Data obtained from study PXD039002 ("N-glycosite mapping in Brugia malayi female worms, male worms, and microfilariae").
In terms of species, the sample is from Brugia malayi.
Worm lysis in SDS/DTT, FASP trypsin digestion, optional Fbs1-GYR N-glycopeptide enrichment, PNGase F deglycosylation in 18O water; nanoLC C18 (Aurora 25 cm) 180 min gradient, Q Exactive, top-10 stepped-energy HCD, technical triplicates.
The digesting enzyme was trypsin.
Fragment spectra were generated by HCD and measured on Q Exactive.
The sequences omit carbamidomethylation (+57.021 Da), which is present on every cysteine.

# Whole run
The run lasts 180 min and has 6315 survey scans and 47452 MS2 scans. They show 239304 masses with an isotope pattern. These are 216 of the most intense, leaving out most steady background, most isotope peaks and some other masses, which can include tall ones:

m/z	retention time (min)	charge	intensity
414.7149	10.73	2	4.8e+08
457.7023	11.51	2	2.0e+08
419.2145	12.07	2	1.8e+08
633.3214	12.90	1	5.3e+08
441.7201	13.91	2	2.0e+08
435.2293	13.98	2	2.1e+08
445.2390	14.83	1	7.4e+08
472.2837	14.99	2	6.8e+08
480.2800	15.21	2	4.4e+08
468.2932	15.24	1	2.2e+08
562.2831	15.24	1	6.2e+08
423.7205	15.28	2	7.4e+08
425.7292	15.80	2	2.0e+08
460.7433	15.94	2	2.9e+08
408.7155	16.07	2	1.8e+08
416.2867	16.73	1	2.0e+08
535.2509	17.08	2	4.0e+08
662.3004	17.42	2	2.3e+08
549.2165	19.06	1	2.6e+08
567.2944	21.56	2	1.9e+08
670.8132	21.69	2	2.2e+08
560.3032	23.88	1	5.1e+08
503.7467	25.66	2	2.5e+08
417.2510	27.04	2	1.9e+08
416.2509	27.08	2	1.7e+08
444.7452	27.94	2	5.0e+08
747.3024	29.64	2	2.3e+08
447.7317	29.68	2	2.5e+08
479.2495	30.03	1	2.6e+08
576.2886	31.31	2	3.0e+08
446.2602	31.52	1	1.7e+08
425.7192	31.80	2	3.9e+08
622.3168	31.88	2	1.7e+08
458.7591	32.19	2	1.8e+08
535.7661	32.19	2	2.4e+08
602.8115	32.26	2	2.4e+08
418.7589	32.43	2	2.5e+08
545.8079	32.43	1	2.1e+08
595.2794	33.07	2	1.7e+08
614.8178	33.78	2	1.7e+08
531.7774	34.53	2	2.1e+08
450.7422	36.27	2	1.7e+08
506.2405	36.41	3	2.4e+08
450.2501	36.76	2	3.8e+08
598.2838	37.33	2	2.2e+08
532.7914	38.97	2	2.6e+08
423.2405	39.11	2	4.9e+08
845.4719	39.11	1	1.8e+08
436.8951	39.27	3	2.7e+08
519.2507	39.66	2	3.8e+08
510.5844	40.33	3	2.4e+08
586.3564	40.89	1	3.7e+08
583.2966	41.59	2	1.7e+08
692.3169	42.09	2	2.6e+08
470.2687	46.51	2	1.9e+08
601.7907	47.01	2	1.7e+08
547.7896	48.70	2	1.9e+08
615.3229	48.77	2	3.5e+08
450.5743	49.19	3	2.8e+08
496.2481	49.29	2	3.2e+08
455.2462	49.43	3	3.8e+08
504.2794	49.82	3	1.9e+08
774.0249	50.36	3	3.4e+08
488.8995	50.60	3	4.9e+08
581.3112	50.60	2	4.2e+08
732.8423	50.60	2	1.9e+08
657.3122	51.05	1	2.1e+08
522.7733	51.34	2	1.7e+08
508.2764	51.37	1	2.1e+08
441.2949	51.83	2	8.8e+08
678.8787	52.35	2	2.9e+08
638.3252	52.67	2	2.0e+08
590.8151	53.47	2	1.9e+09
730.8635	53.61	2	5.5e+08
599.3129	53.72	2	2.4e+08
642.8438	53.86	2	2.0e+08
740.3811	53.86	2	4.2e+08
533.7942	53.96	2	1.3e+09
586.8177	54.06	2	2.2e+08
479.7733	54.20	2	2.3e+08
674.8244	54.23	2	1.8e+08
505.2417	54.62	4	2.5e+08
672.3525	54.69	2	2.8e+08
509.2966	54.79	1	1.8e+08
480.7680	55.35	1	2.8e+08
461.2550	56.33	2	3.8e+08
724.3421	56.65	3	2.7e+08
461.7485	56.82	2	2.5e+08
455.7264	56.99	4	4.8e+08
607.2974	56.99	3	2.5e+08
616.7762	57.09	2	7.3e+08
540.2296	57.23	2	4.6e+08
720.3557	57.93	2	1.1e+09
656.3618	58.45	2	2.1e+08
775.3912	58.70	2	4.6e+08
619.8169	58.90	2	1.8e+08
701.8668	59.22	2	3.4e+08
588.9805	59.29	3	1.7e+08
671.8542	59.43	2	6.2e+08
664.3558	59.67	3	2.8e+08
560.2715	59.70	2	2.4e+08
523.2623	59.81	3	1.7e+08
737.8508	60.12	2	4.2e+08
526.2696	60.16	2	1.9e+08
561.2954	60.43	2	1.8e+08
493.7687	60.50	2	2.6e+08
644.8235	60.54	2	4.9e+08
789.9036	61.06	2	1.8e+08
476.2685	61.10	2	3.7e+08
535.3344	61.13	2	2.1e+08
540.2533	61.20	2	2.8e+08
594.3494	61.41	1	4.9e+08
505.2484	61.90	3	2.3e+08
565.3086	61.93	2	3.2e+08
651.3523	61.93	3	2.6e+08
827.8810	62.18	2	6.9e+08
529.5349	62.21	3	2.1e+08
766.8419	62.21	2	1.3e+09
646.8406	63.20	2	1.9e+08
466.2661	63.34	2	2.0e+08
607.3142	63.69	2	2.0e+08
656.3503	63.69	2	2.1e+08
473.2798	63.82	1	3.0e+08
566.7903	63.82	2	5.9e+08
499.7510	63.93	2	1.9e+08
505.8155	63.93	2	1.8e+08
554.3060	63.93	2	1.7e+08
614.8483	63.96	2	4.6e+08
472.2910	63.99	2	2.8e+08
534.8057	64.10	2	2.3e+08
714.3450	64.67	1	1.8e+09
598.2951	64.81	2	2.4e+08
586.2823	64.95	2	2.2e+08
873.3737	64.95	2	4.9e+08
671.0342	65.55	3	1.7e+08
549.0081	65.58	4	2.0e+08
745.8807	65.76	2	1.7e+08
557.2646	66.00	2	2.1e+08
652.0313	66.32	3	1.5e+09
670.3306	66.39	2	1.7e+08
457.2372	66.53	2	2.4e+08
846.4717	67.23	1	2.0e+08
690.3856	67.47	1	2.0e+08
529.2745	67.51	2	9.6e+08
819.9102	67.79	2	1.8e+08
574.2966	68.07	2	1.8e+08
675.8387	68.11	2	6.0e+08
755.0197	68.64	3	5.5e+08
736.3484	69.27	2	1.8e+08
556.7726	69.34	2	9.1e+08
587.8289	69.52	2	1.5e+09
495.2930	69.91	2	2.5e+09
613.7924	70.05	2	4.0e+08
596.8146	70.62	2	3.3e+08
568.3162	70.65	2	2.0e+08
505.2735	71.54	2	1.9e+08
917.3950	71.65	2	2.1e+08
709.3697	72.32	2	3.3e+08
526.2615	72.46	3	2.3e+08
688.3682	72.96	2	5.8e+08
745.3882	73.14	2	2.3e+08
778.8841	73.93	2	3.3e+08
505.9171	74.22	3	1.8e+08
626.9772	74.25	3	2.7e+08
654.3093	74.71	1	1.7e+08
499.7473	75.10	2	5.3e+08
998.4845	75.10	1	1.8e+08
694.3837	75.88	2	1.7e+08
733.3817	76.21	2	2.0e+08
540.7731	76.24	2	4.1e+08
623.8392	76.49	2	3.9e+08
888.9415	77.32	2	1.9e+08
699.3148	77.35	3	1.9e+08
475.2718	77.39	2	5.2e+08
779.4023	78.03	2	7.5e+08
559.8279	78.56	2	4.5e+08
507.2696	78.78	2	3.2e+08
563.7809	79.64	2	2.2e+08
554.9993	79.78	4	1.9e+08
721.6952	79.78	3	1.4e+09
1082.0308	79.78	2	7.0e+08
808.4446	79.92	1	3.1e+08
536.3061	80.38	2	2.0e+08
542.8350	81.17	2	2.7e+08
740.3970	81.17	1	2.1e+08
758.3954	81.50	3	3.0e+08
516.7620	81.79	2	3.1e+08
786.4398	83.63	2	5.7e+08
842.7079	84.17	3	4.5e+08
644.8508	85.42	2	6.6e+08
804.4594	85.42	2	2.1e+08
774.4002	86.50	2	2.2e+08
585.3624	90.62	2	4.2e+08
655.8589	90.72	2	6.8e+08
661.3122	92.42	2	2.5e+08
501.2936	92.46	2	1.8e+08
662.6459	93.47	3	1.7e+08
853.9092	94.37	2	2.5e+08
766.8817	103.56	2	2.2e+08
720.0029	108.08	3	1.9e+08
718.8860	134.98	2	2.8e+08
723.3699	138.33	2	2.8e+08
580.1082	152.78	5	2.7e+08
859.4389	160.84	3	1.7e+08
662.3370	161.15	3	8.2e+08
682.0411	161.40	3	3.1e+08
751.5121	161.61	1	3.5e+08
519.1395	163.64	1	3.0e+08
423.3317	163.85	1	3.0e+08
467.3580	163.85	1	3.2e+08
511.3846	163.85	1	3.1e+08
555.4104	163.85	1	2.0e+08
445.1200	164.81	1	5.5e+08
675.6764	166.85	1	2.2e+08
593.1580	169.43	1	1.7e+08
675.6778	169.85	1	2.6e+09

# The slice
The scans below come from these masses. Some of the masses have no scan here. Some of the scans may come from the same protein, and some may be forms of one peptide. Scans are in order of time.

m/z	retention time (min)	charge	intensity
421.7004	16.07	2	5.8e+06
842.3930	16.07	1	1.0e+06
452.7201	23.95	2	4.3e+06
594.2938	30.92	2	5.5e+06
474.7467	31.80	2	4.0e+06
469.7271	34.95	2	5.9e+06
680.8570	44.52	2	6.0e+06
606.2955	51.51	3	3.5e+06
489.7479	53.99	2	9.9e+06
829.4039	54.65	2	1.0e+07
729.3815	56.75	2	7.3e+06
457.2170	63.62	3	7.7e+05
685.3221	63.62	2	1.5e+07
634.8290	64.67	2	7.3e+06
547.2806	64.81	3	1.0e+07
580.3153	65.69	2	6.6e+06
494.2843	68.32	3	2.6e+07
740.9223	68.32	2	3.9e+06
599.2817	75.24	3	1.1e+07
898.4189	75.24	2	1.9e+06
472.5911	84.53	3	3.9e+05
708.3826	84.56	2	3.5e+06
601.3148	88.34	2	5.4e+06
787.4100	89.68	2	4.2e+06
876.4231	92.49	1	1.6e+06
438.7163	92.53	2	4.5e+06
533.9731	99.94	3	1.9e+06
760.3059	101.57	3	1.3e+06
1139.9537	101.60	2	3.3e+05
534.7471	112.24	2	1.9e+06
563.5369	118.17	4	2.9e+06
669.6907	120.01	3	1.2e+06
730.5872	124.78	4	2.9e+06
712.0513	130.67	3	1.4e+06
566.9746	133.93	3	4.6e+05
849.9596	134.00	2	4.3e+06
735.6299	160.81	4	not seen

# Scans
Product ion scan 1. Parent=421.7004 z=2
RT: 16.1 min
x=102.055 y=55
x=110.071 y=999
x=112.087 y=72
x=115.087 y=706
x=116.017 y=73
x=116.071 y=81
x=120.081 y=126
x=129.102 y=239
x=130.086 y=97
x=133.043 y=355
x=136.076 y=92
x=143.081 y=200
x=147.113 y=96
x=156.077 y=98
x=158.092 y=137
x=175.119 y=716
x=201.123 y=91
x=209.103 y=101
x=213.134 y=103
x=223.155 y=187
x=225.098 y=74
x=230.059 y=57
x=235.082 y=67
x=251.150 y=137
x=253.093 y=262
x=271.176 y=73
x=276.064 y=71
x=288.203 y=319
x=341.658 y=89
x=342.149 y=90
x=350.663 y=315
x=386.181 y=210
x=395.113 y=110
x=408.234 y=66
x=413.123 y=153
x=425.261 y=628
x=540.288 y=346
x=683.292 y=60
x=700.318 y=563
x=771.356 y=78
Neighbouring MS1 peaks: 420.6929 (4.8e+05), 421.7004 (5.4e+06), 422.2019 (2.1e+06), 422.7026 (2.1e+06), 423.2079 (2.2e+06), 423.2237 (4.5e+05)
Plausible peptides:
1) AACDHIR (prob. 99%)
From: Malate dehydrogenase (bma-mdh-1, A0A0H5S0U1)
Labelled peaks:
- immonium H, 110.071
- immonium R-17, 112.087
- a2, 115.087
- immonium C(cam), 133.043
- b2, 143.081
- y1-17, 158.092
- y1, 175.119
- int HI-28, 223.155
- int DH-28, 225.098
- int HI, 251.150
- int DH, 253.093
- y2-17, 271.176
- int CD, 276.064
- y2, 288.203
- y5-18(2+), 341.658
- y5-17(2+), 342.149
- y5(2+), 350.663
- y6(2+), 386.181
- y3-17, 408.234
- int CDH, 413.123
- y3, 425.261
- y4, 540.288
- y5-17, 683.292
- y5, 700.318
- y6, 771.356

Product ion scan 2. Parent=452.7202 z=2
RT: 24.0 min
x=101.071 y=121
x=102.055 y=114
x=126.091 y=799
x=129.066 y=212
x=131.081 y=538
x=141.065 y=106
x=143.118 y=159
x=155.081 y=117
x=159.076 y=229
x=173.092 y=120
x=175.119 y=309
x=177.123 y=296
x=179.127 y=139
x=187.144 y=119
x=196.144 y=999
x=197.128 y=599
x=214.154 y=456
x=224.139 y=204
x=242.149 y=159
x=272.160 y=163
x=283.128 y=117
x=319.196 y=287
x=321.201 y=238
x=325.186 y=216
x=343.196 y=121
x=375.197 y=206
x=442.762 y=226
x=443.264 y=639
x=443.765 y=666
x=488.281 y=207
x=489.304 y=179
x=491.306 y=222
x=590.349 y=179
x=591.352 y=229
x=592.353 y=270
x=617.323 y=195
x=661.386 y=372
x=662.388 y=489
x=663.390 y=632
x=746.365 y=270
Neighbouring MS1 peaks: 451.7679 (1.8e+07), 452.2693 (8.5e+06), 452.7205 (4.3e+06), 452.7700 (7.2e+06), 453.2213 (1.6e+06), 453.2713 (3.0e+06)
Plausible peptides:
1) SAEELAER (prob. 99%)
From: Nucleolar protein 16 (Bm4225, A0A4E9EY58)
Labelled peaks:
- immonium E, 102.055
- a2, 131.081
- b2-18, 141.065
- b2, 159.076
- y1, 175.119
- y3, 375.197
- y4, 488.281
- y5, 617.323
- y6, 746.365

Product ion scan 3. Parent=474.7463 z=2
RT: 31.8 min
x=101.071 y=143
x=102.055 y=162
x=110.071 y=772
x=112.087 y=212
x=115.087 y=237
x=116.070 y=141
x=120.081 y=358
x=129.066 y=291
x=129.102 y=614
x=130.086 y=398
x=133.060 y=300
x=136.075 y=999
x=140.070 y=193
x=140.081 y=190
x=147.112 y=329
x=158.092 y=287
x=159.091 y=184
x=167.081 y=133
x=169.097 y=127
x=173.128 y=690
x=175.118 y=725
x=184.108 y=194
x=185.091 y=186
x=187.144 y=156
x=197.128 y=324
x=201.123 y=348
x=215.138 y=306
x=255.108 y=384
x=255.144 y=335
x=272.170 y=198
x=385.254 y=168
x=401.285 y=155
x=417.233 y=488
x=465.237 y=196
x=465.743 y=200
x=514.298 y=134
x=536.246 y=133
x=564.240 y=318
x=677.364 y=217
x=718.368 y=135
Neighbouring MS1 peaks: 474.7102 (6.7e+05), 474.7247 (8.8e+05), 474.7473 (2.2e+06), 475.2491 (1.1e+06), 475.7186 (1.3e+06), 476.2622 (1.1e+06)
Plausible peptides:
1) DRYEIPR (prob. 98%)
From: Bm6282 (Bm6282, A0A7I4KKW7)
Labelled peaks:
- immonium E, 102.055
- immonium R-17, 112.087
- immonium Y, 136.075
- y1-17, 158.092
- y1, 175.118
- b2-17, 255.108
- y2-17, 255.144
- y2, 272.170
- y3, 385.254
- y6(2+), 417.233
- prec-18(2+), 465.743
- y4, 514.298
- a4, 536.246
- b4, 564.240
- y5, 677.364

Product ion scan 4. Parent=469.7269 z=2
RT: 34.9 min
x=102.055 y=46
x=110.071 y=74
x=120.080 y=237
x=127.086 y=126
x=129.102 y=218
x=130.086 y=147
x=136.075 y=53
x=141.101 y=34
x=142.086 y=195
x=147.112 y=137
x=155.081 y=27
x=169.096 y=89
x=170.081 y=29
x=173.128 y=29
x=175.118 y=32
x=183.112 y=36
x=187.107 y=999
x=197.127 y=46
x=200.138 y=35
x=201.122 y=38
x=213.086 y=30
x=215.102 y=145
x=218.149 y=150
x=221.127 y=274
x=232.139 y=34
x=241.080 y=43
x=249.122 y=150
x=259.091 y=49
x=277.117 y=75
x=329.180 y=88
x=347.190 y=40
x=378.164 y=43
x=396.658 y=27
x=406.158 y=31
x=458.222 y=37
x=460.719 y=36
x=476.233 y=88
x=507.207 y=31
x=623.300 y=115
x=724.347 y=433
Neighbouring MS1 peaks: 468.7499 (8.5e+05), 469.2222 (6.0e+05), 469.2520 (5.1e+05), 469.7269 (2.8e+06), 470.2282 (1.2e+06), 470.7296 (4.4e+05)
Plausible peptides:
1) DVTFEEAK (prob. 99%)
From: Ras-related protein Rab-14 (bma-rab-14, A0A0H5S331)
Labelled peaks:
- immonium E, 102.055
- immonium F, 120.080
- y1-18, 129.102
- y1-17, 130.086
- y1, 147.112
- a2, 187.107
- y2-18, 200.138
- y2-17, 201.122
- b2, 215.102
- y2, 218.149
- int TF-28, 221.127
- int EE-18, 241.080
- int TF, 249.122
- int EE, 259.091
- int FE, 277.117
- y3-18, 329.180
- y3, 347.190
- int TFE, 378.164
- int FEE, 406.158
- y4-18, 458.222
- prec-18(2+), 460.719
- y4, 476.233
- int TFEE, 507.207
- y5, 623.300
- y6, 724.347

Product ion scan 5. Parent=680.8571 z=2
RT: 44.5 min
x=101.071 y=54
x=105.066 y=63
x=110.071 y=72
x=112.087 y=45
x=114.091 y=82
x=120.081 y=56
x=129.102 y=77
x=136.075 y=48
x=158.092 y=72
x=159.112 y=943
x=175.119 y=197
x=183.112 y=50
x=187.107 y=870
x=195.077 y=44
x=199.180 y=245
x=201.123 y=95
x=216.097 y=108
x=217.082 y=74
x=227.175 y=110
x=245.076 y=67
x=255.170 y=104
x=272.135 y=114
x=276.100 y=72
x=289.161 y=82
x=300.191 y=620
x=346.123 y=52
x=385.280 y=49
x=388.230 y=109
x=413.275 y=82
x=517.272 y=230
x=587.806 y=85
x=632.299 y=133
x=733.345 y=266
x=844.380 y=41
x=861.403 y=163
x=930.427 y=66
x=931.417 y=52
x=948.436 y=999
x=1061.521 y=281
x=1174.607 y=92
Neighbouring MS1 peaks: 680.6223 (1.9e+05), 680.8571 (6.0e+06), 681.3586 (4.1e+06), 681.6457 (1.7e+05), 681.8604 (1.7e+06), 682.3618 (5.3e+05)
Plausible peptides:
1) SVLISQTDEVNR (prob. 99%)
From: Nucleolar protein 16 (Bm4225, A0A4E9EY58)
Labelled peaks:
- immonium Q, 101.071
- immonium R-17, 112.087
- y1-17, 158.092
- a2, 159.112
- y1, 175.119
- int IS-18, 183.112
- b2, 187.107
- int LI-28, 199.180
- int IS, 201.123
- int SQ, 216.097
- int TD, 217.082
- int LI, 227.175
- int DE, 245.076
- y2-17, 272.135
- y2, 289.161
- b3, 300.191
- int TDE, 346.123
- a4, 385.280
- y3, 388.230
- b4, 413.275
- y4, 517.272
- y10(2+), 587.806
- y5, 632.299
- y6, 733.345
- y7-17, 844.380
- y7, 861.403
- y8-18, 930.427
- y8-17, 931.417
- y8, 948.436
- y9, 1061.521
- y10, 1174.607

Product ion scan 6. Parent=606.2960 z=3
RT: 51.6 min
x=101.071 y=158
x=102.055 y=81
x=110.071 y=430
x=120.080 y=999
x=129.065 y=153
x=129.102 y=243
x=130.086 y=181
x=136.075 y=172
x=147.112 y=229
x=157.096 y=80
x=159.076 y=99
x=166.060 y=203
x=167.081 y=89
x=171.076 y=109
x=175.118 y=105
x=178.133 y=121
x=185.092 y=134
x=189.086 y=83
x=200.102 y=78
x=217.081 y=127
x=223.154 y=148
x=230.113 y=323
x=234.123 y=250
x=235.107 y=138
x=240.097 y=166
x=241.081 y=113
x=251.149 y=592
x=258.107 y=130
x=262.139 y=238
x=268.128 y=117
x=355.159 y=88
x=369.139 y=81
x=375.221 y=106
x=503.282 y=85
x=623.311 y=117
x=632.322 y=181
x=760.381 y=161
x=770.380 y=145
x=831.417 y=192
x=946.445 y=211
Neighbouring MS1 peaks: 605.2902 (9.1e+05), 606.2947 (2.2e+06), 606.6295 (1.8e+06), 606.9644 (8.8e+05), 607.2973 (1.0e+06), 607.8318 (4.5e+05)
Plausible peptides:
1) LHPSTSFTDAQEQLDK (prob. 99%)
From: RNA polymerase II-associated factor 1 homolog (Bm4046, A0A7I4NLL7)
Labelled peaks:
- immonium Q, 101.071
- immonium E, 102.055
- immonium H, 110.071
- immonium F, 120.080
- y1-18, 129.102
- y1-17, 130.086
- y1, 147.112
- int PS-28, 157.096
- int PS-18, 167.081
- int ST-18, 171.076
- int PS, 185.092
- int ST, 189.086
- int AQ, 200.102
- int TD, 217.081
- a2, 223.154
- int QE-28, 230.113
- int SF, 235.107
- int QE-18, 240.097
- b2, 251.149
- int QE, 258.107
- y2, 262.139
- y3, 375.221
- y4, 503.282
- b6, 623.311
- y5, 632.322
- y6, 760.381
- b7, 770.380
- y7, 831.417
- y8, 946.445

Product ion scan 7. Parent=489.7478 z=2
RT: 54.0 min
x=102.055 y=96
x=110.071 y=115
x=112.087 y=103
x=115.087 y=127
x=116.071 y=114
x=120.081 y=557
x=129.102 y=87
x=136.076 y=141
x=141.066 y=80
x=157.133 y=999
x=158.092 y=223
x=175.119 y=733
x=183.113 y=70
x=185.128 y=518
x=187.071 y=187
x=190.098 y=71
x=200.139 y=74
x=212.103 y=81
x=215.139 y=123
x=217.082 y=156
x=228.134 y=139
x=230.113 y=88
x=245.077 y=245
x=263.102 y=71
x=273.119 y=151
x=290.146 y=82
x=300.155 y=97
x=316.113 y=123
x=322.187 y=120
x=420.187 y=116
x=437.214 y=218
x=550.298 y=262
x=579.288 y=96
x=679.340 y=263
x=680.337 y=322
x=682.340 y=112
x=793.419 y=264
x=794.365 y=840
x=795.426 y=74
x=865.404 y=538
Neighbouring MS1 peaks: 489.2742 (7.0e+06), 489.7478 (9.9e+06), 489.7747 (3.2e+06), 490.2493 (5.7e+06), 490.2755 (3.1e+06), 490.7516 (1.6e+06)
Plausible peptides:
1) IADEIFDR (prob. 99%)
From: RNA polymerase II-associated factor 1 homolog (Bm4046, A0A7I4NLL7)
Labelled peaks:
- immonium E, 102.055
- immonium R-17, 112.087
- immonium F, 120.081
- a2, 157.133
- y1-17, 158.092
- y1, 175.119
- b2, 185.128
- int AD, 187.071
- int DE-28, 217.082
- int DE, 245.077
- int FD, 263.102
- y2-17, 273.119
- y2, 290.146
- b3, 300.155
- int ADE, 316.113
- y3-17, 420.187
- y3, 437.214
- y4, 550.298
- y5, 679.340
- y6, 794.365
- y7, 865.404

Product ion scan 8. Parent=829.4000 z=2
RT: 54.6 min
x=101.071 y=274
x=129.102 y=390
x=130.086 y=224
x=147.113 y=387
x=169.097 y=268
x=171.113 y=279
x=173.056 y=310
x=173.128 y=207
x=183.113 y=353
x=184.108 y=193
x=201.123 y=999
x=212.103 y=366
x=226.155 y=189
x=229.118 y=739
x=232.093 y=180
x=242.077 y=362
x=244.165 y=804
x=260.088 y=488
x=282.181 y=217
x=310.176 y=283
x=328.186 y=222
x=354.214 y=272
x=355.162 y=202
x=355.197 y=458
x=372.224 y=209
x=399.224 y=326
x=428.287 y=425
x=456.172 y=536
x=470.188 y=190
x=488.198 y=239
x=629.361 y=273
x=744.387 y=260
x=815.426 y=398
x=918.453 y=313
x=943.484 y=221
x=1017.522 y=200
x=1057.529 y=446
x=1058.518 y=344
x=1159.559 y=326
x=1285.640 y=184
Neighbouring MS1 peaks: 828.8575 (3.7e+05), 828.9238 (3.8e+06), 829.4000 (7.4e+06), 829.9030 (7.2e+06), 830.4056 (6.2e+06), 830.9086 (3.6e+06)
Plausible peptides:
1) DGSLDLNQADTGVQPK (prob. 90%)
From: Ras-related protein Rab-14 (bma-rab-14, A0A0H5S331)
Labelled peaks:
- immonium Q, 101.071
- y1-18, 129.102
- y1-17, 130.086
- y1, 147.113
- b2, 173.056
- int SL-28, 173.128
- int SL-18, 183.113
- int SL, 201.123
- y2-18, 226.155
- int LD, 229.118
- a3, 232.093
- b3-18, 242.077
- y2, 244.165
- b3, 260.088
- y3-18, 354.214
- b4-18, 355.162
- y3-17, 355.197
- y3, 372.224
- b5-18, 470.188
- b5, 488.198
- y6, 629.361
- y7, 744.387
- y8, 815.426
- y9, 943.484
- y10, 1057.529
- y12, 1285.640

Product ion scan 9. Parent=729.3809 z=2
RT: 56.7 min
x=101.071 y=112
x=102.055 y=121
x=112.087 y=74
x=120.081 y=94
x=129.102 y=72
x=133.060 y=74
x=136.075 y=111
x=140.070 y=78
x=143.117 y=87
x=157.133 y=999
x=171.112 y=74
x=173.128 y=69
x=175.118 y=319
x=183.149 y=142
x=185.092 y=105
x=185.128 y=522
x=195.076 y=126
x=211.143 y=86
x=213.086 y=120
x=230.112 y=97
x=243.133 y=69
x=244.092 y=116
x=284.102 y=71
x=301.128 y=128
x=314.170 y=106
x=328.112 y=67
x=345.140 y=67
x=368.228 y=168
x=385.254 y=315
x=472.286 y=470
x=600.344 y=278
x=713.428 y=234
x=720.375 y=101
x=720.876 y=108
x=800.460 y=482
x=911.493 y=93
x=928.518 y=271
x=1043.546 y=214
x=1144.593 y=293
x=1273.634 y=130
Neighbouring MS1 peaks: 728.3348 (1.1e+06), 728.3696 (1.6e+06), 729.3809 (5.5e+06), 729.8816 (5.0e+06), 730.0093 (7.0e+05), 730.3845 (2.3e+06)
Plausible peptides:
1) ALETDQSLQSPLR (prob. 99%)
From: RNA polymerase II-associated factor 1 homolog (Bm4046, A0A7I4NLL7)
Labelled peaks:
- immonium Q, 101.071
- immonium E, 102.055
- immonium R-17, 112.087
- a2, 157.133
- y1, 175.118
- int PL-28, 183.149
- int SP, 185.092
- b2, 185.128
- int PL, 211.143
- int LE, 243.133
- int DQ, 244.092
- b3, 314.170
- int TDQ, 345.140
- y3-17, 368.228
- y3, 385.254
- y4, 472.286
- y5, 600.344
- y6, 713.428
- prec-18(2+), 720.375
- prec-18(2+) M+1, 720.876
- y7, 800.460
- y8-17, 911.493
- y8, 928.518
- y9, 1043.546
- y10, 1144.593
- y11, 1273.634

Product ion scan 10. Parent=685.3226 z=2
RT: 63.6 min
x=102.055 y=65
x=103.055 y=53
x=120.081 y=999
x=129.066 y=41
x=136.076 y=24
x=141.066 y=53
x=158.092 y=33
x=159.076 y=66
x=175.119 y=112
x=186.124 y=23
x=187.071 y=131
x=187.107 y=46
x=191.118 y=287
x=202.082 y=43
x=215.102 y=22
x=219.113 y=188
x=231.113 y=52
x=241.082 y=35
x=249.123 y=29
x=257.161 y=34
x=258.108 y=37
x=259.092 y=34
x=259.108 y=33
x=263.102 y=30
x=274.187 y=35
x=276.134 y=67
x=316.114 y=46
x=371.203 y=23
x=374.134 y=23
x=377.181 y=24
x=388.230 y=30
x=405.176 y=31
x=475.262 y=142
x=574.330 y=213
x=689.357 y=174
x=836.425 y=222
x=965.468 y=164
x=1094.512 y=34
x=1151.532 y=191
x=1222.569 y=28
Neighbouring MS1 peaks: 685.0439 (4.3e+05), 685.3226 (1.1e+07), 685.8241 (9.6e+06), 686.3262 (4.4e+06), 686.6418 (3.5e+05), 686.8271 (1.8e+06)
Plausible peptides:
1) FAGEEFDVSNVR (prob. 99%)
From: RNA polymerase II-associated factor 1 homolog (Bm4046, A0A7I4NLL7)
Labelled peaks:
- immonium E, 102.055
- immonium F, 120.081
- int AG, 129.066
- y1-17, 158.092
- int GE-28, 159.076
- y1, 175.119
- int GE, 187.071
- int VS, 187.107
- a2, 191.118
- int SN, 202.082
- int DV, 215.102
- b2, 219.113
- int EE-18, 241.082
- y2-17, 257.161
- int AGE, 258.108
- int EE, 259.092
- int FD, 263.102
- y2, 274.187
- b3, 276.134
- int GEE, 316.114
- y3-17, 371.203
- a4, 377.181
- y3, 388.230
- b4, 405.176
- y4, 475.262
- y5, 574.330
- y6, 689.357
- y7, 836.425
- y8, 965.468
- y9, 1094.512
- y10, 1151.532
- y11, 1222.569

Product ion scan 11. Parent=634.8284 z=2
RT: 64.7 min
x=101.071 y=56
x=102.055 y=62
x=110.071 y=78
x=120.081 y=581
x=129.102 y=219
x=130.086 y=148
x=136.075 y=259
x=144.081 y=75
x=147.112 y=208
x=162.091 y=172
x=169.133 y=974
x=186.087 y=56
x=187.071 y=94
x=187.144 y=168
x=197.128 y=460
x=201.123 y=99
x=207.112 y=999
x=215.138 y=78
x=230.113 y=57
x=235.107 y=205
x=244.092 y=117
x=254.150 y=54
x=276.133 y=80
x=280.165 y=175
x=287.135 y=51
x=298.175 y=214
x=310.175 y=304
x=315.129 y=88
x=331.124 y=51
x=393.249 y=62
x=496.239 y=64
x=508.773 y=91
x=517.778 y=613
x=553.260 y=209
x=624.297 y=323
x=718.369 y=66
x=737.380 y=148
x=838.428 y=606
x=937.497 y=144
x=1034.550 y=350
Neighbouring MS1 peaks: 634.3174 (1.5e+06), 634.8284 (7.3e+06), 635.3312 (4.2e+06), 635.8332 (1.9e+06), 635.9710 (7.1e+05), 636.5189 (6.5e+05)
Plausible peptides:
1) SFPVTIAGGEYK (prob. 99%)
From: Malate dehydrogenase (bma-mdh-1, A0A0H5S0U1)
Labelled peaks:
- immonium E, 102.055
- immonium F, 120.081
- y1-18, 129.102
- y1-17, 130.086
- immonium Y, 136.075
- y1, 147.112
- int PV-28, 169.133
- int AGG, 186.087
- int GE, 187.071
- int TI-28, 187.144
- int PV, 197.128
- int VT, 201.123
- a2, 207.112
- int TI, 215.138
- b2, 235.107
- int GGE, 244.092
- int PVT-18, 280.165
- int PVT, 298.175
- y2, 310.175
- int AGGE, 315.129
- y4, 496.239
- y10-18(2+), 508.773
- y10(2+), 517.778
- y5, 553.260
- y6, 624.297
- y7, 737.380
- y8, 838.428
- y9, 937.497
- y10, 1034.550

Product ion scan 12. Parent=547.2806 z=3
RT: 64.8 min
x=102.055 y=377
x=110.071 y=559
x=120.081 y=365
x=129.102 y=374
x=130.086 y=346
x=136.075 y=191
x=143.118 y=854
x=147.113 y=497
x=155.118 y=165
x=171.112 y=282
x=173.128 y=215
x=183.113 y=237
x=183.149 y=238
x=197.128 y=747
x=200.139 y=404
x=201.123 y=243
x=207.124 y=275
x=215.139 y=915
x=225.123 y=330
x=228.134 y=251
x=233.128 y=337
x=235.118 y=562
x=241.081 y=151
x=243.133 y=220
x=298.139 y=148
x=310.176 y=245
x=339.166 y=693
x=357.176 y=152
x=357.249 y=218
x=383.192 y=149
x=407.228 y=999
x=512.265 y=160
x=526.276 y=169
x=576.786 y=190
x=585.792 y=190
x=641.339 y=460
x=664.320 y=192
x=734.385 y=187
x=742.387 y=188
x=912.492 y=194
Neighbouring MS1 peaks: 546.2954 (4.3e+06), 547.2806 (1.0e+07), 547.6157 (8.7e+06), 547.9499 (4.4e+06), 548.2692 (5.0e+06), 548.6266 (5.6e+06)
Plausible peptides:
1) ELNLEEGLTPHPYK (prob. 99%)
From: RNA polymerase II-associated factor 1 homolog (Bm4046, A0A7I4NLL7)
Labelled peaks:
- a1, 102.055
- immonium H, 110.071
- y1-18, 129.102
- y1-17, 130.086
- immonium Y, 136.075
- int GL-28, 143.118
- y1, 147.113
- int GL, 171.112
- int LN-28, 200.139
- int PH-28, 207.124
- a2, 215.139
- b2-18, 225.123
- int LN, 228.134
- int PH, 235.118
- b2, 243.133
- y2, 310.176
- b3-18, 339.166
- b3, 357.176
- y3, 407.228
- y9-18(2+), 512.265
- y4-18, 526.276
- y10-18(2+), 576.786
- y10(2+), 585.792
- y5, 641.339
- y6, 742.387
- y8, 912.492

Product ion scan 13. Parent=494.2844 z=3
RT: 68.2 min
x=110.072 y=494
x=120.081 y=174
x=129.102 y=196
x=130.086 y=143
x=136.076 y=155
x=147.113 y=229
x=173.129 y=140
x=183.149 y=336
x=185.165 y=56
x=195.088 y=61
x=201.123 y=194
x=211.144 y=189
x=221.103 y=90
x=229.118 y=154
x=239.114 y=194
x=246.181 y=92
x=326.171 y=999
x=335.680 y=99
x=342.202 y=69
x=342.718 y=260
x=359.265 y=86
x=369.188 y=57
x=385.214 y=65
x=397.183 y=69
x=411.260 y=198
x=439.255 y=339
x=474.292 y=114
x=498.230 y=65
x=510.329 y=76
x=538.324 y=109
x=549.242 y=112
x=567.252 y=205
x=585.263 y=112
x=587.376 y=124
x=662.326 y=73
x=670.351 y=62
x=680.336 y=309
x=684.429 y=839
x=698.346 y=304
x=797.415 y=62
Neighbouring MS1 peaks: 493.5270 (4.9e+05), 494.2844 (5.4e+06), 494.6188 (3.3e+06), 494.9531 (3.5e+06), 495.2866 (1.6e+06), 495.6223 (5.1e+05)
Plausible peptides:
1) GTTHTSIVPLDLVK (prob. 99%)
From: Phosphate carrier protein, mitochondrial (Bm13762, A0A0H5SBT6)
Labelled peaks:
- immonium H, 110.072
- y1-18, 129.102
- y1-17, 130.086
- y1, 147.113
- int SI-28, 173.129
- int PL-28, 183.149
- int SI, 201.123
- int PL, 211.144
- int TH-18, 221.103
- int LD, 229.118
- int TH, 239.114
- y2, 246.181
- int PLD, 326.171
- int LDL, 342.202
- y6(2+), 342.718
- y3, 359.265
- a4, 369.188
- b4, 397.183
- int PLDL, 439.255
- y4, 474.292
- b5, 498.230
- int PLDLV, 538.324
- b6-18, 567.252
- b6, 585.263
- y5, 587.376
- a7, 670.351
- b7-18, 680.336
- y6, 684.429
- b7, 698.346
- b8, 797.415

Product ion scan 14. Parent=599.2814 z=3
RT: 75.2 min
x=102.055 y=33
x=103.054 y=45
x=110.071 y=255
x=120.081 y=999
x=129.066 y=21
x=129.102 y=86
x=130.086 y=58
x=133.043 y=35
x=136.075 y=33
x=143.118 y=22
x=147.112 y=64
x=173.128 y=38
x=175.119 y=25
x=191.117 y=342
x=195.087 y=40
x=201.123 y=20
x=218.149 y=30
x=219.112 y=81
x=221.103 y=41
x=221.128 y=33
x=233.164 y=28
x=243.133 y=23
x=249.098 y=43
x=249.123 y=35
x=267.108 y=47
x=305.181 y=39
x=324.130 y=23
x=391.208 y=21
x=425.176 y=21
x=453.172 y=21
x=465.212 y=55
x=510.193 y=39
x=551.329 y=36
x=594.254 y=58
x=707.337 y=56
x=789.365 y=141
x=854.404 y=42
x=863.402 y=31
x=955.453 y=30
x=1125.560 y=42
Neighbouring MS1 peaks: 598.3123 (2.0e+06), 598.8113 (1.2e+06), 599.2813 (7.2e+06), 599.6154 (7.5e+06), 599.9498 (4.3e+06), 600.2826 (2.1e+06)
Plausible peptides:
1) AFADEHGLTFLECSAK (prob. 99%)
From: Ras-related protein Rab-14 (bma-rab-14, A0A0H5S331)
Labelled peaks:
- immonium E, 102.055
- immonium H, 110.071
- immonium F, 120.081
- y1-18, 129.102
- y1-17, 130.086
- immonium C(cam), 133.043
- y1, 147.112
- a2, 191.117
- int HG, 195.087
- y2-17, 201.123
- y2, 218.149
- b2, 219.112
- int TF-28, 221.128
- int LE, 243.133
- int EH-18, 249.098
- int TF, 249.123
- int EH, 267.108
- y3, 305.181
- int EHG, 324.130
- int ADEH, 453.172
- y4, 465.212
- y5, 594.254
- y6, 707.337
- y14(2+), 789.365
- y7, 854.404
- y8, 955.453
- y10, 1125.560

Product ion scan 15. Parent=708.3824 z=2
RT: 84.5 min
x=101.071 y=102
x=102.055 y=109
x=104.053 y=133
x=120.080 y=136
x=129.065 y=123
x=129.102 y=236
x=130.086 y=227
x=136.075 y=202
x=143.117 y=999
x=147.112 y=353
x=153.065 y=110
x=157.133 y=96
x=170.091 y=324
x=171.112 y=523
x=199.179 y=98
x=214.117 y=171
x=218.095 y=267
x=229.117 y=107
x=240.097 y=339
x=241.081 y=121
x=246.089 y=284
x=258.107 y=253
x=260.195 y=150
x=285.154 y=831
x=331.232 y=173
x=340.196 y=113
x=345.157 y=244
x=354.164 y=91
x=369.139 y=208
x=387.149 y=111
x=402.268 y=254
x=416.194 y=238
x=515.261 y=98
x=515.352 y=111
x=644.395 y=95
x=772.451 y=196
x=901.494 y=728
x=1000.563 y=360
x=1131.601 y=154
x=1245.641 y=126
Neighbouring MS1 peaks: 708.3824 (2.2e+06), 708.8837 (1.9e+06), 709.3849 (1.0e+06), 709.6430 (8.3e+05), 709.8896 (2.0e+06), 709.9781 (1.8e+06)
Plausible peptides:
1) AVNMVEQEIAAIK (prob. 99%)
From: Nucleolar protein 16 (Bm4225, A0A4E9EY58)
Labelled peaks:
- immonium Q, 101.071
- immonium E, 102.055
- immonium M, 104.053
- y1-18, 129.102
- y1-17, 130.086
- a2, 143.117
- y1, 147.112
- b2, 171.112
- int VN, 214.117
- int NM-28, 218.095
- int VE, 229.117
- int EQ-18, 240.097
- int NM, 246.089
- int EQ, 258.107
- y2, 260.195
- b3, 285.154
- y3, 331.232
- int VNM, 345.157
- int EQE-18, 369.139
- int EQE, 387.149
- y4, 402.268
- b4, 416.194
- b5, 515.261
- y5, 515.352
- y6, 644.395
- y7, 772.451
- y8, 901.494
- y9, 1000.563
- y10, 1131.601
- y11, 1245.641

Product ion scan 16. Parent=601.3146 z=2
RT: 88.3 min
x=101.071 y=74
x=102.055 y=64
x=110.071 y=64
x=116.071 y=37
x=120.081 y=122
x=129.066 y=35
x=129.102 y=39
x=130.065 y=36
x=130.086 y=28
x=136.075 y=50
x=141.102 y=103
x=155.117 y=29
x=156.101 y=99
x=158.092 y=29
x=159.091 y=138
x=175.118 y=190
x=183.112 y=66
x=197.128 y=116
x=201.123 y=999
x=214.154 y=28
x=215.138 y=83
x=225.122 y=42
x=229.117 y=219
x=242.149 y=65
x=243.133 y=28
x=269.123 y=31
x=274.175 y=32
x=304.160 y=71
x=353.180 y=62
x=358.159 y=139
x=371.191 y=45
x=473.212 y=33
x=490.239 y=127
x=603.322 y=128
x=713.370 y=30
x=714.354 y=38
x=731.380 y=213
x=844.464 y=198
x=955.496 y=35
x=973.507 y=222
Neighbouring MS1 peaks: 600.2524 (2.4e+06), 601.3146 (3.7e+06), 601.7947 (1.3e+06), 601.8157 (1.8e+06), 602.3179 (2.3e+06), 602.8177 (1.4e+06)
Plausible peptides:
1) DIEIQLWER (prob. 99%)
From: Bm6282 (Bm6282, A0A7I4KKW7)
Labelled peaks:
- immonium Q, 101.071
- immonium E, 102.055
- y1-17, 158.092
- immonium W, 159.091
- y1, 175.118
- a2, 201.123
- int IQ-28, 214.154
- int IE-28, 215.138
- int IE-18, 225.122
- b2, 229.117
- int IQ, 242.149
- int IE, 243.133
- y2, 304.160
- int EIQ-18, 353.180
- b3, 358.159
- int EIQ, 371.191
- y3-17, 473.212
- y3, 490.239
- y4, 603.322
- y5-18, 713.370
- y5-17, 714.354
- y5, 731.380
- y6, 844.464
- y7-18, 955.496
- y7, 973.507

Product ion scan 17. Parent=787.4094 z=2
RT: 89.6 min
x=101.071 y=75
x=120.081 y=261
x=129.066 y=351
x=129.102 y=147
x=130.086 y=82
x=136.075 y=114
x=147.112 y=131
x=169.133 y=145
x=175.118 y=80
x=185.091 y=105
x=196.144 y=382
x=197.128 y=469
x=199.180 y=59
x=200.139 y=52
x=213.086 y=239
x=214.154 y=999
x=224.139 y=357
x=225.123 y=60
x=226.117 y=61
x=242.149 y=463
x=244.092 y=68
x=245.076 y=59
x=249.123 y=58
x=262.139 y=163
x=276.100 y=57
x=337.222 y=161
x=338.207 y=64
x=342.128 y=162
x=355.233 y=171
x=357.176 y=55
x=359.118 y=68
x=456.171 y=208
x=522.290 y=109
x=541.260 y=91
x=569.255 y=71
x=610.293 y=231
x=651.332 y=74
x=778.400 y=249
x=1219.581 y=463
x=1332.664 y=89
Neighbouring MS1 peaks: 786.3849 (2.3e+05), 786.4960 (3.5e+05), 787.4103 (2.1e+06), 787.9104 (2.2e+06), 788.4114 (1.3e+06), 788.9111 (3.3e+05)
Plausible peptides:
1) QIIPDENIEFLDK (prob. 99%)
From: RNA polymerase II-associated factor 1 homolog (Bm4046, A0A7I4NLL7)
Labelled peaks:
- a1, 101.071
- immonium F, 120.081
- y1-18, 129.102
- y1-17, 130.086
- y1, 147.112
- int PD-28, 185.091
- int PD, 213.086
- a2, 214.154
- b2-18, 224.139
- b2-17, 225.123
- b2, 242.149
- int EN, 244.092
- int DE, 245.076
- y2, 262.139
- b3-18, 337.222
- b3-17, 338.207
- int PDE, 342.128
- b3, 355.233
- int ENI, 357.176
- int DEN, 359.118
- int PDEN, 456.171
- y4, 522.290
- int PDENI, 569.255
- y10(2+), 610.293
- y5, 651.332
- prec-18(2+), 778.400
- y10, 1219.581
- y11, 1332.664

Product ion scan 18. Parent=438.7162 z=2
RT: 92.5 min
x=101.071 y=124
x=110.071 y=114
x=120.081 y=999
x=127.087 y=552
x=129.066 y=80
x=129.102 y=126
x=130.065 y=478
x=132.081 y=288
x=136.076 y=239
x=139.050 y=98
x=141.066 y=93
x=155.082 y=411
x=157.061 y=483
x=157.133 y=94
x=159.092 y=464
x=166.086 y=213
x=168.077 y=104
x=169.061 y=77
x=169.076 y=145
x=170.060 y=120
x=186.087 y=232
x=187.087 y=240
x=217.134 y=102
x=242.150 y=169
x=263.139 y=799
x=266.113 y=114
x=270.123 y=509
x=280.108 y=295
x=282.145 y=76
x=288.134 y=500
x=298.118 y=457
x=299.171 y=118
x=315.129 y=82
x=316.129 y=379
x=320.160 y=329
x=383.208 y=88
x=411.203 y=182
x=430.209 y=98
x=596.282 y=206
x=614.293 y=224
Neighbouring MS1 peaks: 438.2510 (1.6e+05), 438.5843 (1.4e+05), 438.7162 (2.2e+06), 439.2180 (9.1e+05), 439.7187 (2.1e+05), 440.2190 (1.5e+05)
Plausible peptides:
1) EWIQGPF (prob. 95%)
From: Malate dehydrogenase (bma-mdh-1, A0A0H5S0U1)
Labelled peaks:
- immonium Q, 101.071
- immonium F, 120.081
- int GP-28, 127.087
- int GP, 155.082
- immonium W, 159.092
- y1, 166.086
- int QG, 186.087
- int IQ, 242.150
- y2, 263.139
- a2, 288.134
- b2-18, 298.118
- int IQG, 299.171
- b2, 316.129
- y3, 320.160
- b3-18, 411.203
- y4-18, 430.209
- b5-18, 596.282
- b5, 614.293

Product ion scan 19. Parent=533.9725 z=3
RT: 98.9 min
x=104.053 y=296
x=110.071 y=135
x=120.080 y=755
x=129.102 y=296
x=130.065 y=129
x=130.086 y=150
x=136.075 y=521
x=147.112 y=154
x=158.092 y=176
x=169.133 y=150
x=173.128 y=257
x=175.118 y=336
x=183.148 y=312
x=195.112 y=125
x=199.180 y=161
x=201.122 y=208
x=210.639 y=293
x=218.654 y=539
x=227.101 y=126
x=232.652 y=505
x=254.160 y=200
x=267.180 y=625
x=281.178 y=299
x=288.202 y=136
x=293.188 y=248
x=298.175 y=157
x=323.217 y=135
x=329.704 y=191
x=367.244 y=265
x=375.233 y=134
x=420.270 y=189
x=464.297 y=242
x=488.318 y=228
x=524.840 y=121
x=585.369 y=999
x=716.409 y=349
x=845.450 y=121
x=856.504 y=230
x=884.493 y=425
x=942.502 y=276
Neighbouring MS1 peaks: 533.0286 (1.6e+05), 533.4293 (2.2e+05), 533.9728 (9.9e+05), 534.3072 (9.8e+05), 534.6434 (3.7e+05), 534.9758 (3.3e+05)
Plausible peptides:
1) LPRPPPPEMPLSLR (prob. 99%)
From: Phosphate carrier protein, mitochondrial (Bm13762, A0A0H5SBT6)
Labelled peaks:
- immonium M, 104.053
- y1-17, 158.092
- int LS-28, 173.128
- y1, 175.118
- a2, 183.148
- int PP, 195.112
- int LS, 201.122
- int PE, 227.101
- b4(2+), 232.652
- int PR, 254.160
- b5(2+), 281.178
- y2, 288.202
- y5(2+), 293.188
- int PLS, 298.175
- b6(2+), 329.704
- b3, 367.244
- y3, 375.233
- b4, 464.297
- y4, 488.318
- y5, 585.369
- y6, 716.409
- y7, 845.450
- a8, 856.504
- b8, 884.493
- y8, 942.502

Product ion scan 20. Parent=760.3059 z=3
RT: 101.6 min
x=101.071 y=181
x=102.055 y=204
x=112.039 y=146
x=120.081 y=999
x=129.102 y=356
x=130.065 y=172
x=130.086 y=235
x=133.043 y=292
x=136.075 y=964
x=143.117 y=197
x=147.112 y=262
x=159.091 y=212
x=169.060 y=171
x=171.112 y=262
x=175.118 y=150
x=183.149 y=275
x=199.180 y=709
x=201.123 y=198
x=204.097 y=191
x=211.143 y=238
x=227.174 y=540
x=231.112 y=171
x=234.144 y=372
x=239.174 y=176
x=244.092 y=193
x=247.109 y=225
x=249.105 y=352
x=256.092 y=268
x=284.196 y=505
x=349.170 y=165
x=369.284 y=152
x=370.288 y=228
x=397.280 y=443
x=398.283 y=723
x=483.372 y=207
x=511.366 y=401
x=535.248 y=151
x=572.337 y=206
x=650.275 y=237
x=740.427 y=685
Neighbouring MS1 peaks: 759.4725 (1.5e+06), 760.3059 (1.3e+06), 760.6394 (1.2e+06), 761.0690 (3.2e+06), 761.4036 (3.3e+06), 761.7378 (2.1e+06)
Plausible peptides:
1) [+42.0106]-SGCLDQFNYNCDIDWDSK (prob. 90%)
From: Bm7126 (Bm7126, A0A0J9Y4K9)
Labelled peaks:
- immonium Q, 101.071
- a1, 102.055
- immonium F, 120.081
- y1-18, 129.102
- y1-17, 130.086
- immonium C(cam), 133.043
- immonium Y, 136.075
- y1, 147.112
- immonium W, 159.091
- b2-18, 169.060
- y2, 234.144
- y3, 349.170
- y4, 535.248
- y5, 650.275

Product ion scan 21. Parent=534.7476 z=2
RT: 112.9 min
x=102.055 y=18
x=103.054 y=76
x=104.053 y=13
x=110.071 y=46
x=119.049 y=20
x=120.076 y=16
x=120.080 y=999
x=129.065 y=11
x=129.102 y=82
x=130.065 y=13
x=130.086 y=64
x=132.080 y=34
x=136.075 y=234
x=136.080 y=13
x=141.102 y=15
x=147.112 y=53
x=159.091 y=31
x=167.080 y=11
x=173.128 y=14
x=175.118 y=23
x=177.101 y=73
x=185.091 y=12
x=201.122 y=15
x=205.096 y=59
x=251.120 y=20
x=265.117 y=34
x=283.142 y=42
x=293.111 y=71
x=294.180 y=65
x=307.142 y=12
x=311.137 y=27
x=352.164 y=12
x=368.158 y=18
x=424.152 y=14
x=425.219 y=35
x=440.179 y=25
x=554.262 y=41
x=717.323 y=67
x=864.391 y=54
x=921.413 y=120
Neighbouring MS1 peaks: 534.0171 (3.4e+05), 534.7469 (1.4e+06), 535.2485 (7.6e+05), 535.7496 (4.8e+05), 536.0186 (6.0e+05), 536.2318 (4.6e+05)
Plausible peptides:
1) FGFYEMFK (prob. 99%)
From: Phosphate carrier protein, mitochondrial (Bm13762, A0A0H5SBT6)
Labelled peaks:
- immonium E, 102.055
- immonium M, 104.053
- immonium F, 120.080
- y1-18, 129.102
- y1-17, 130.086
- immonium Y, 136.075
- y1, 147.112
- a2, 177.101
- b2, 205.096
- int YE-28, 265.117
- int FY-28, 283.142
- int YE, 293.111
- y2, 294.180
- int FY, 311.137
- b3, 352.164
- int GFY, 368.158
- int YEM, 424.152
- y3, 425.219
- int FYE, 440.179
- y4, 554.262
- y5, 717.323
- y6, 864.391
- y7, 921.413

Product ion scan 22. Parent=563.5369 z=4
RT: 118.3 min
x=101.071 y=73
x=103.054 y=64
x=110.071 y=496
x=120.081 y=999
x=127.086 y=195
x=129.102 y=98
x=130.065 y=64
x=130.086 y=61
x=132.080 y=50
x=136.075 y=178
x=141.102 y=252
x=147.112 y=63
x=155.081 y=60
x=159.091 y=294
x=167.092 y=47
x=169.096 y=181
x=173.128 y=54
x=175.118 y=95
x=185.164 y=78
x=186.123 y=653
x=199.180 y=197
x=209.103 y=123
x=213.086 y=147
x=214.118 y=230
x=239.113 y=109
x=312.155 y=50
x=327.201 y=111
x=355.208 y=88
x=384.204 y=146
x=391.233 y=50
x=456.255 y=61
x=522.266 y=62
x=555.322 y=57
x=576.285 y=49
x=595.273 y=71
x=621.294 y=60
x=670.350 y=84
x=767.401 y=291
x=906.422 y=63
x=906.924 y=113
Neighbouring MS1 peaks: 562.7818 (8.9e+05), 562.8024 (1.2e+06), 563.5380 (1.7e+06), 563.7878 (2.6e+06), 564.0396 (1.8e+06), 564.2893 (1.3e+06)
Plausible peptides:
1) NVIIWGNHSSTQFPDVTHAK (prob. 90%)
From: Malate dehydrogenase (bma-mdh-1, A0A0H5S0U1)
Labelled peaks:
- immonium Q, 101.071
- immonium H, 110.071
- immonium F, 120.081
- y1-18, 129.102
- y1-17, 130.086
- y1, 147.112
- immonium W, 159.091
- a2, 186.123
- int HA, 209.103
- int PD, 213.086
- b2, 214.118
- int TH, 239.113
- int PDV, 312.155
- b3, 327.201
- y3, 355.208
- y7(2+), 384.204
- y4, 456.255
- y5, 555.322
- int PDVTHA, 621.294
- y6, 670.350
- y7, 767.401
- y16(2+), 906.422
- y16(2+) M+1, 906.924

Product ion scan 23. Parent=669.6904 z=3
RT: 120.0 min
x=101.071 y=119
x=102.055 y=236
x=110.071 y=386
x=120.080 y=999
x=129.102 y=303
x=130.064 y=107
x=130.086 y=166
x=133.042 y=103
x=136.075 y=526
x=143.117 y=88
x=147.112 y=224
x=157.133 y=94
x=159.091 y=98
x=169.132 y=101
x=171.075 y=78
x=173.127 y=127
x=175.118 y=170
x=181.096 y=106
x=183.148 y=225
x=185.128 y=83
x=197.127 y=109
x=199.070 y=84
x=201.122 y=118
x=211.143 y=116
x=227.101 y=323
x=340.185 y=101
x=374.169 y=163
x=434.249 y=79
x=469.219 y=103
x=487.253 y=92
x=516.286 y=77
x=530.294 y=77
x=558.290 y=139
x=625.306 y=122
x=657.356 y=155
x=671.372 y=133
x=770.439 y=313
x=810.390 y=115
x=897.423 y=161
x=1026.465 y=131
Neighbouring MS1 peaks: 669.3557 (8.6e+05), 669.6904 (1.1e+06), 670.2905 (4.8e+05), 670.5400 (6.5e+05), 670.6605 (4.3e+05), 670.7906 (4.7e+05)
Plausible peptides:
1) VPEFIALPIESGSENYLK at M+1 (prob. 90%)
From: Bm3848 (Bm3848, A0A0H5SKM8)
Labelled peaks:
- immonium E, 102.055
- immonium F, 120.080
- y1-18, 129.102
- y1-17, 130.086
- immonium Y, 136.075
- y1, 147.112
- int IA-28, 157.133
- a2, 169.132
- int LP-28, 183.148
- int IA, 185.128
- b2, 197.127
- int LP, 211.143
- int PE, 227.101
- int PIE, 340.185
- int PEF, 374.169
- int PEFI, 487.253
- int PEFIA, 558.290
- b6, 657.356
- int PEFIAL, 671.372
- b7, 770.439
- y7, 810.390
- y8, 897.423
- y9, 1026.465

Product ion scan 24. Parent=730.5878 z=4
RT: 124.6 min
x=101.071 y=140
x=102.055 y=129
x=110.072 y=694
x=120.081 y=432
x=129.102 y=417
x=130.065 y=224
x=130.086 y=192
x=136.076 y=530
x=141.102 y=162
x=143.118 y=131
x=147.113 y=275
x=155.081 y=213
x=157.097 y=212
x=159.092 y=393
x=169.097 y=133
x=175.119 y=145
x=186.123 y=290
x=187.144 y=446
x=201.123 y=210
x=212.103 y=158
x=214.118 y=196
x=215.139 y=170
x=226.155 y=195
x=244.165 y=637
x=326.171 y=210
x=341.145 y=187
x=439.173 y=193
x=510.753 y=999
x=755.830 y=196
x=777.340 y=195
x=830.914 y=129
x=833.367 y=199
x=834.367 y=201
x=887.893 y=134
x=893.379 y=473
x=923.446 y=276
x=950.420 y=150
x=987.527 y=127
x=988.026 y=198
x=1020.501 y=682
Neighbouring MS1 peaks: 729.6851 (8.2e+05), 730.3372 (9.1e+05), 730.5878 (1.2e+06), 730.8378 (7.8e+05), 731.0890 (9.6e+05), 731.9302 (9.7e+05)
Plausible peptides:
1) DWHCGTKPNEWVSMGIPSDGSYGIPK at M+1 (prob. 90%)
From: Malate dehydrogenase (bma-mdh-1, A0A0H5S0U1)
Labelled peaks:
- immonium E, 102.055
- immonium H, 110.072
- y1-18, 129.102
- y1-17, 130.086
- immonium Y, 136.076
- y1, 147.113
- immonium W, 159.092
- int PN, 212.103
- y2-18, 226.155
- y2, 244.165
- int PNE, 341.145
- b3, 439.173
- y10(2+), 510.753
- b12(2+), 755.830
- b15(2+), 893.379
- y9, 923.446
- y10, 1020.501

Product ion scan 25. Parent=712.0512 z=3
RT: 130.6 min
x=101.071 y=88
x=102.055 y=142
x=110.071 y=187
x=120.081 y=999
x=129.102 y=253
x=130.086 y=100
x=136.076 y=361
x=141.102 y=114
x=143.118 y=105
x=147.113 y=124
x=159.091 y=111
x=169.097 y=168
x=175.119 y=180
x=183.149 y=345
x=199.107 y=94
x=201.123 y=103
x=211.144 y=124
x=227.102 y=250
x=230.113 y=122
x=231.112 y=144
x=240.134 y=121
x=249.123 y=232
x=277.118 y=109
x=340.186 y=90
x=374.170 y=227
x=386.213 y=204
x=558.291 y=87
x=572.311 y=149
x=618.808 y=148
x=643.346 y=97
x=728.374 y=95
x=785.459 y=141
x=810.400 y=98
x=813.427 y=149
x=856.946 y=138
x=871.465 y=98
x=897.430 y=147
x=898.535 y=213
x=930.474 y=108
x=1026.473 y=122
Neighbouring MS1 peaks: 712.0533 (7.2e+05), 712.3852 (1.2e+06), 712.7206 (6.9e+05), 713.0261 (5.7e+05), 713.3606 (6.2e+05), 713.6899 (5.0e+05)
Plausible peptides:
1) KVPEFIALPIESGSENYLK (prob. 90%)
From: Bm3848 (Bm3848, A0A0H5SKM8)
Labelled peaks:
- immonium E, 102.055
- immonium F, 120.081
- y1-18, 129.102
- y1-17, 130.086
- immonium Y, 136.076
- y1, 147.113
- b2-17, 211.144
- int PIE, 340.186
- int PEF, 374.170
- int PEFIA, 558.291
- y11(2+), 618.808
- b7, 785.459
- y7, 810.400
- y8, 897.430
- b8, 898.535
- y9, 1026.473

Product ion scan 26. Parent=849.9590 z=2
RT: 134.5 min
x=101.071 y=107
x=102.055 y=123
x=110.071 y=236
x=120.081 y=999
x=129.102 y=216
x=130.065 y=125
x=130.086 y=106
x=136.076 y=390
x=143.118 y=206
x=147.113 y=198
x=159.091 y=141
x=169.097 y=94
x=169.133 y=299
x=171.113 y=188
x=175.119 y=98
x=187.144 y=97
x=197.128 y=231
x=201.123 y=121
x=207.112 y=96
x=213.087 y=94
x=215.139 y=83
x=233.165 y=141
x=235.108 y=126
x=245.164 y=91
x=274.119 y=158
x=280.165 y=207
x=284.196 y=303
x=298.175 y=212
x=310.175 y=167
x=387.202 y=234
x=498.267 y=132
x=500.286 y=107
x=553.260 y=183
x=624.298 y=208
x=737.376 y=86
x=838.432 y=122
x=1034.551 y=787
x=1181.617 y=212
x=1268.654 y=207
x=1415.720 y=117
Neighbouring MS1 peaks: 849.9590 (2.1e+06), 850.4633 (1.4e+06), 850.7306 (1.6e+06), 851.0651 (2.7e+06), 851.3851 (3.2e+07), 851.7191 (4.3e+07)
Compared with scan 11, this peptide measures about 430.26 Da heavier. Recurring here: that scan's y1, y2, y5, y6, y7, y8 and y10.
Plausible peptides:
1) GLIFSFPVTIAGGEYK (prob. 99%)
From: Malate dehydrogenase (bma-mdh-1, A0A0H5S0U1)
Labelled peaks:
- immonium E, 102.055
- immonium F, 120.081
- y1-18, 129.102
- y1-17, 130.086
- immonium Y, 136.076
- a2, 143.118
- y1, 147.113
- int PV-28, 169.133
- b2, 171.113
- int TI-28, 187.144
- int PV, 197.128
- int VT, 201.123
- int FS-28, 207.112
- int TI, 215.139
- int FS, 235.108
- int PVT-18, 280.165
- b3, 284.196
- int PVT, 298.175
- y2, 310.175
- b5-18, 500.286
- y5, 553.260
- y6, 624.298
- y7, 737.376
- y8, 838.432
- y10, 1034.551
- y11, 1181.617
- y12, 1268.654
- y13, 1415.720

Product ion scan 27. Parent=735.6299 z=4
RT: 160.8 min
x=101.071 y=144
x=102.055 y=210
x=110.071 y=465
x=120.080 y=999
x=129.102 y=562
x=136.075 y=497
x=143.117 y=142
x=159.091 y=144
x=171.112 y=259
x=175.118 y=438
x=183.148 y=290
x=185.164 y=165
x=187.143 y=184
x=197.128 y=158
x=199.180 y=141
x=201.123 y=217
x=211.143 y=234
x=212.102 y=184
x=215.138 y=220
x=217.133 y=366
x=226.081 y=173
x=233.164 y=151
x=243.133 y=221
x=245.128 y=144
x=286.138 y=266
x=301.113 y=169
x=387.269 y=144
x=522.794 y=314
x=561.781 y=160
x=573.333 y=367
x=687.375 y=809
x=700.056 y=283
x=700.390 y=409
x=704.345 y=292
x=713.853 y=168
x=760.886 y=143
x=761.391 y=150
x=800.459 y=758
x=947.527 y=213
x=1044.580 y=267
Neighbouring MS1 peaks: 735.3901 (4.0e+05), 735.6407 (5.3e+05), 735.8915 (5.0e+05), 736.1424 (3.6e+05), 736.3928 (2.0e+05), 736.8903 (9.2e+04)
Plausible peptides: unknown

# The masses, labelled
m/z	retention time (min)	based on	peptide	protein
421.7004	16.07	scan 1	AACDHIR	bma-mdh-1
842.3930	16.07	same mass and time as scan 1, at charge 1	AACDHIR	bma-mdh-1
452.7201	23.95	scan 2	SAEELAER	Nucleolar protein 16 (A0A4E9EY58)
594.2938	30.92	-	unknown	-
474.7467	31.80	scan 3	DRYEIPR	Bm6282 (A0A7I4KKW7)
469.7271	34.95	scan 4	DVTFEEAK	bma-rab-14
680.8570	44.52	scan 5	SVLISQTDEVNR	Nucleolar protein 16 (A0A4E9EY58)
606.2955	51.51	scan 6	LHPSTSFTDAQEQLDK	RNA polymerase II-associated factor 1 homolog (A0A7I4NLL7)
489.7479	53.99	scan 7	IADEIFDR	RNA polymerase II-associated factor 1 homolog (A0A7I4NLL7)
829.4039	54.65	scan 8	DGSLDLNQADTGVQPK	bma-rab-14
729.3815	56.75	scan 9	ALETDQSLQSPLR	RNA polymerase II-associated factor 1 homolog (A0A7I4NLL7)
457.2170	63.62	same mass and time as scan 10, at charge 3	FAGEEFDVSNVR	RNA polymerase II-associated factor 1 homolog (A0A7I4NLL7)
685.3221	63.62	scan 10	FAGEEFDVSNVR	RNA polymerase II-associated factor 1 homolog (A0A7I4NLL7)
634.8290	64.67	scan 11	SFPVTIAGGEYK	bma-mdh-1
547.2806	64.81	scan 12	ELNLEEGLTPHPYK	RNA polymerase II-associated factor 1 homolog (A0A7I4NLL7)
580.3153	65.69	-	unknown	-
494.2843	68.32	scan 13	GTTHTSIVPLDLVK	Phosphate carrier protein, mitochondrial (A0A0H5SBT6)
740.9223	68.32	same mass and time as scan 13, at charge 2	GTTHTSIVPLDLVK	Phosphate carrier protein, mitochondrial (A0A0H5SBT6)
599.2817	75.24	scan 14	AFADEHGLTFLECSAK	bma-rab-14
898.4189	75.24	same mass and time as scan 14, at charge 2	AFADEHGLTFLECSAK	bma-rab-14
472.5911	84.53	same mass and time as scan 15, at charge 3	AVNMVEQEIAAIK	Nucleolar protein 16 (A0A4E9EY58)
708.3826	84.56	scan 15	AVNMVEQEIAAIK	Nucleolar protein 16 (A0A4E9EY58)
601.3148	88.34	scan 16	DIEIQLWER	Bm6282 (A0A7I4KKW7)
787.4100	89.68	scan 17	QIIPDENIEFLDK	RNA polymerase II-associated factor 1 homolog (A0A7I4NLL7)
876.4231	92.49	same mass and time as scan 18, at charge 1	EWIQGPF	bma-mdh-1
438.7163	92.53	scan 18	EWIQGPF	bma-mdh-1
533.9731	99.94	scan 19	LPRPPPPEMPLSLR	Phosphate carrier protein, mitochondrial (A0A0H5SBT6)
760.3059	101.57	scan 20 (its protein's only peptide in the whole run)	[+42.0106]-SGCLDQFNYNCDIDWDSK	Bm7126 (A0A0J9Y4K9) (rests on one peptide)
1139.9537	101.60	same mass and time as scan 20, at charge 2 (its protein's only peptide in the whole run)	[+42.0106]-SGCLDQFNYNCDIDWDSK	Bm7126 (A0A0J9Y4K9) (rests on one peptide)
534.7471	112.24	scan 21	FGFYEMFK	Phosphate carrier protein, mitochondrial (A0A0H5SBT6)
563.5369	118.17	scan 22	NVIIWGNHSSTQFPDVTHAK	bma-mdh-1
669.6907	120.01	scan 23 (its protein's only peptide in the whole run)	VPEFIALPIESGSENYLK at M+1	Bm3848 (A0A0H5SKM8) (rests on one peptide)
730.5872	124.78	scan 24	DWHCGTKPNEWVSMGIPSDGSYGIPK at M+1	bma-mdh-1
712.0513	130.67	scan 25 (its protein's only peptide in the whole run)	KVPEFIALPIESGSENYLK	Bm3848 (A0A0H5SKM8) (rests on one peptide)
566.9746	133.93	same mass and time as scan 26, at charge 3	GLIFSFPVTIAGGEYK	bma-mdh-1
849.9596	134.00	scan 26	GLIFSFPVTIAGGEYK	bma-mdh-1
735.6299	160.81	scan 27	unknown	-

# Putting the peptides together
- Scans 1, 11, 18, 22, 24 and 26: 6 peptides of Malate dehydrogenase (bma-mdh-1, A0A0H5S0U1). These scans cover residues 185-204, 222-228 and 254-302 of its 336 residues.
- Scans 2, 5 and 15: 3 peptides of Nucleolar protein 16 (Bm4225, A0A4E9EY58). These scans cover residues 70-77, 156-168 and 385-396 of its 472 residues.
- Scans 3 and 16: 2 peptides of Bm6282 (Bm6282, A0A7I4KKW7). These scans cover residues 40-48 and 103-109 of its 134 residues.
- Scans 4, 8 and 14: 3 peptides of Ras-related protein Rab-14 (bma-rab-14, A0A0H5S331). These scans cover residues 134-157 and 179-194 of its 213 residues.
- Scans 6, 7, 9, 10, 12 and 17: 6 peptides of RNA polymerase II-associated factor 1 homolog (Bm4046, A0A7I4NLL7). These scans cover residues 17-28, 79-86, 260-272, 545-560, 567-579 and 642-655 of its 716 residues.
- Scans 13, 19 and 21: 3 peptides of Phosphate carrier protein, mitochondrial (Bm13762, A0A0H5SBT6). These scans cover residues 93-106, 154-161 and 358-371 of its 380 residues.
- Scans 23 and 25: 2 peptides of Bm3848 (Bm3848, A0A0H5SKM8). These scans cover residues 109-127 of its 135 residues.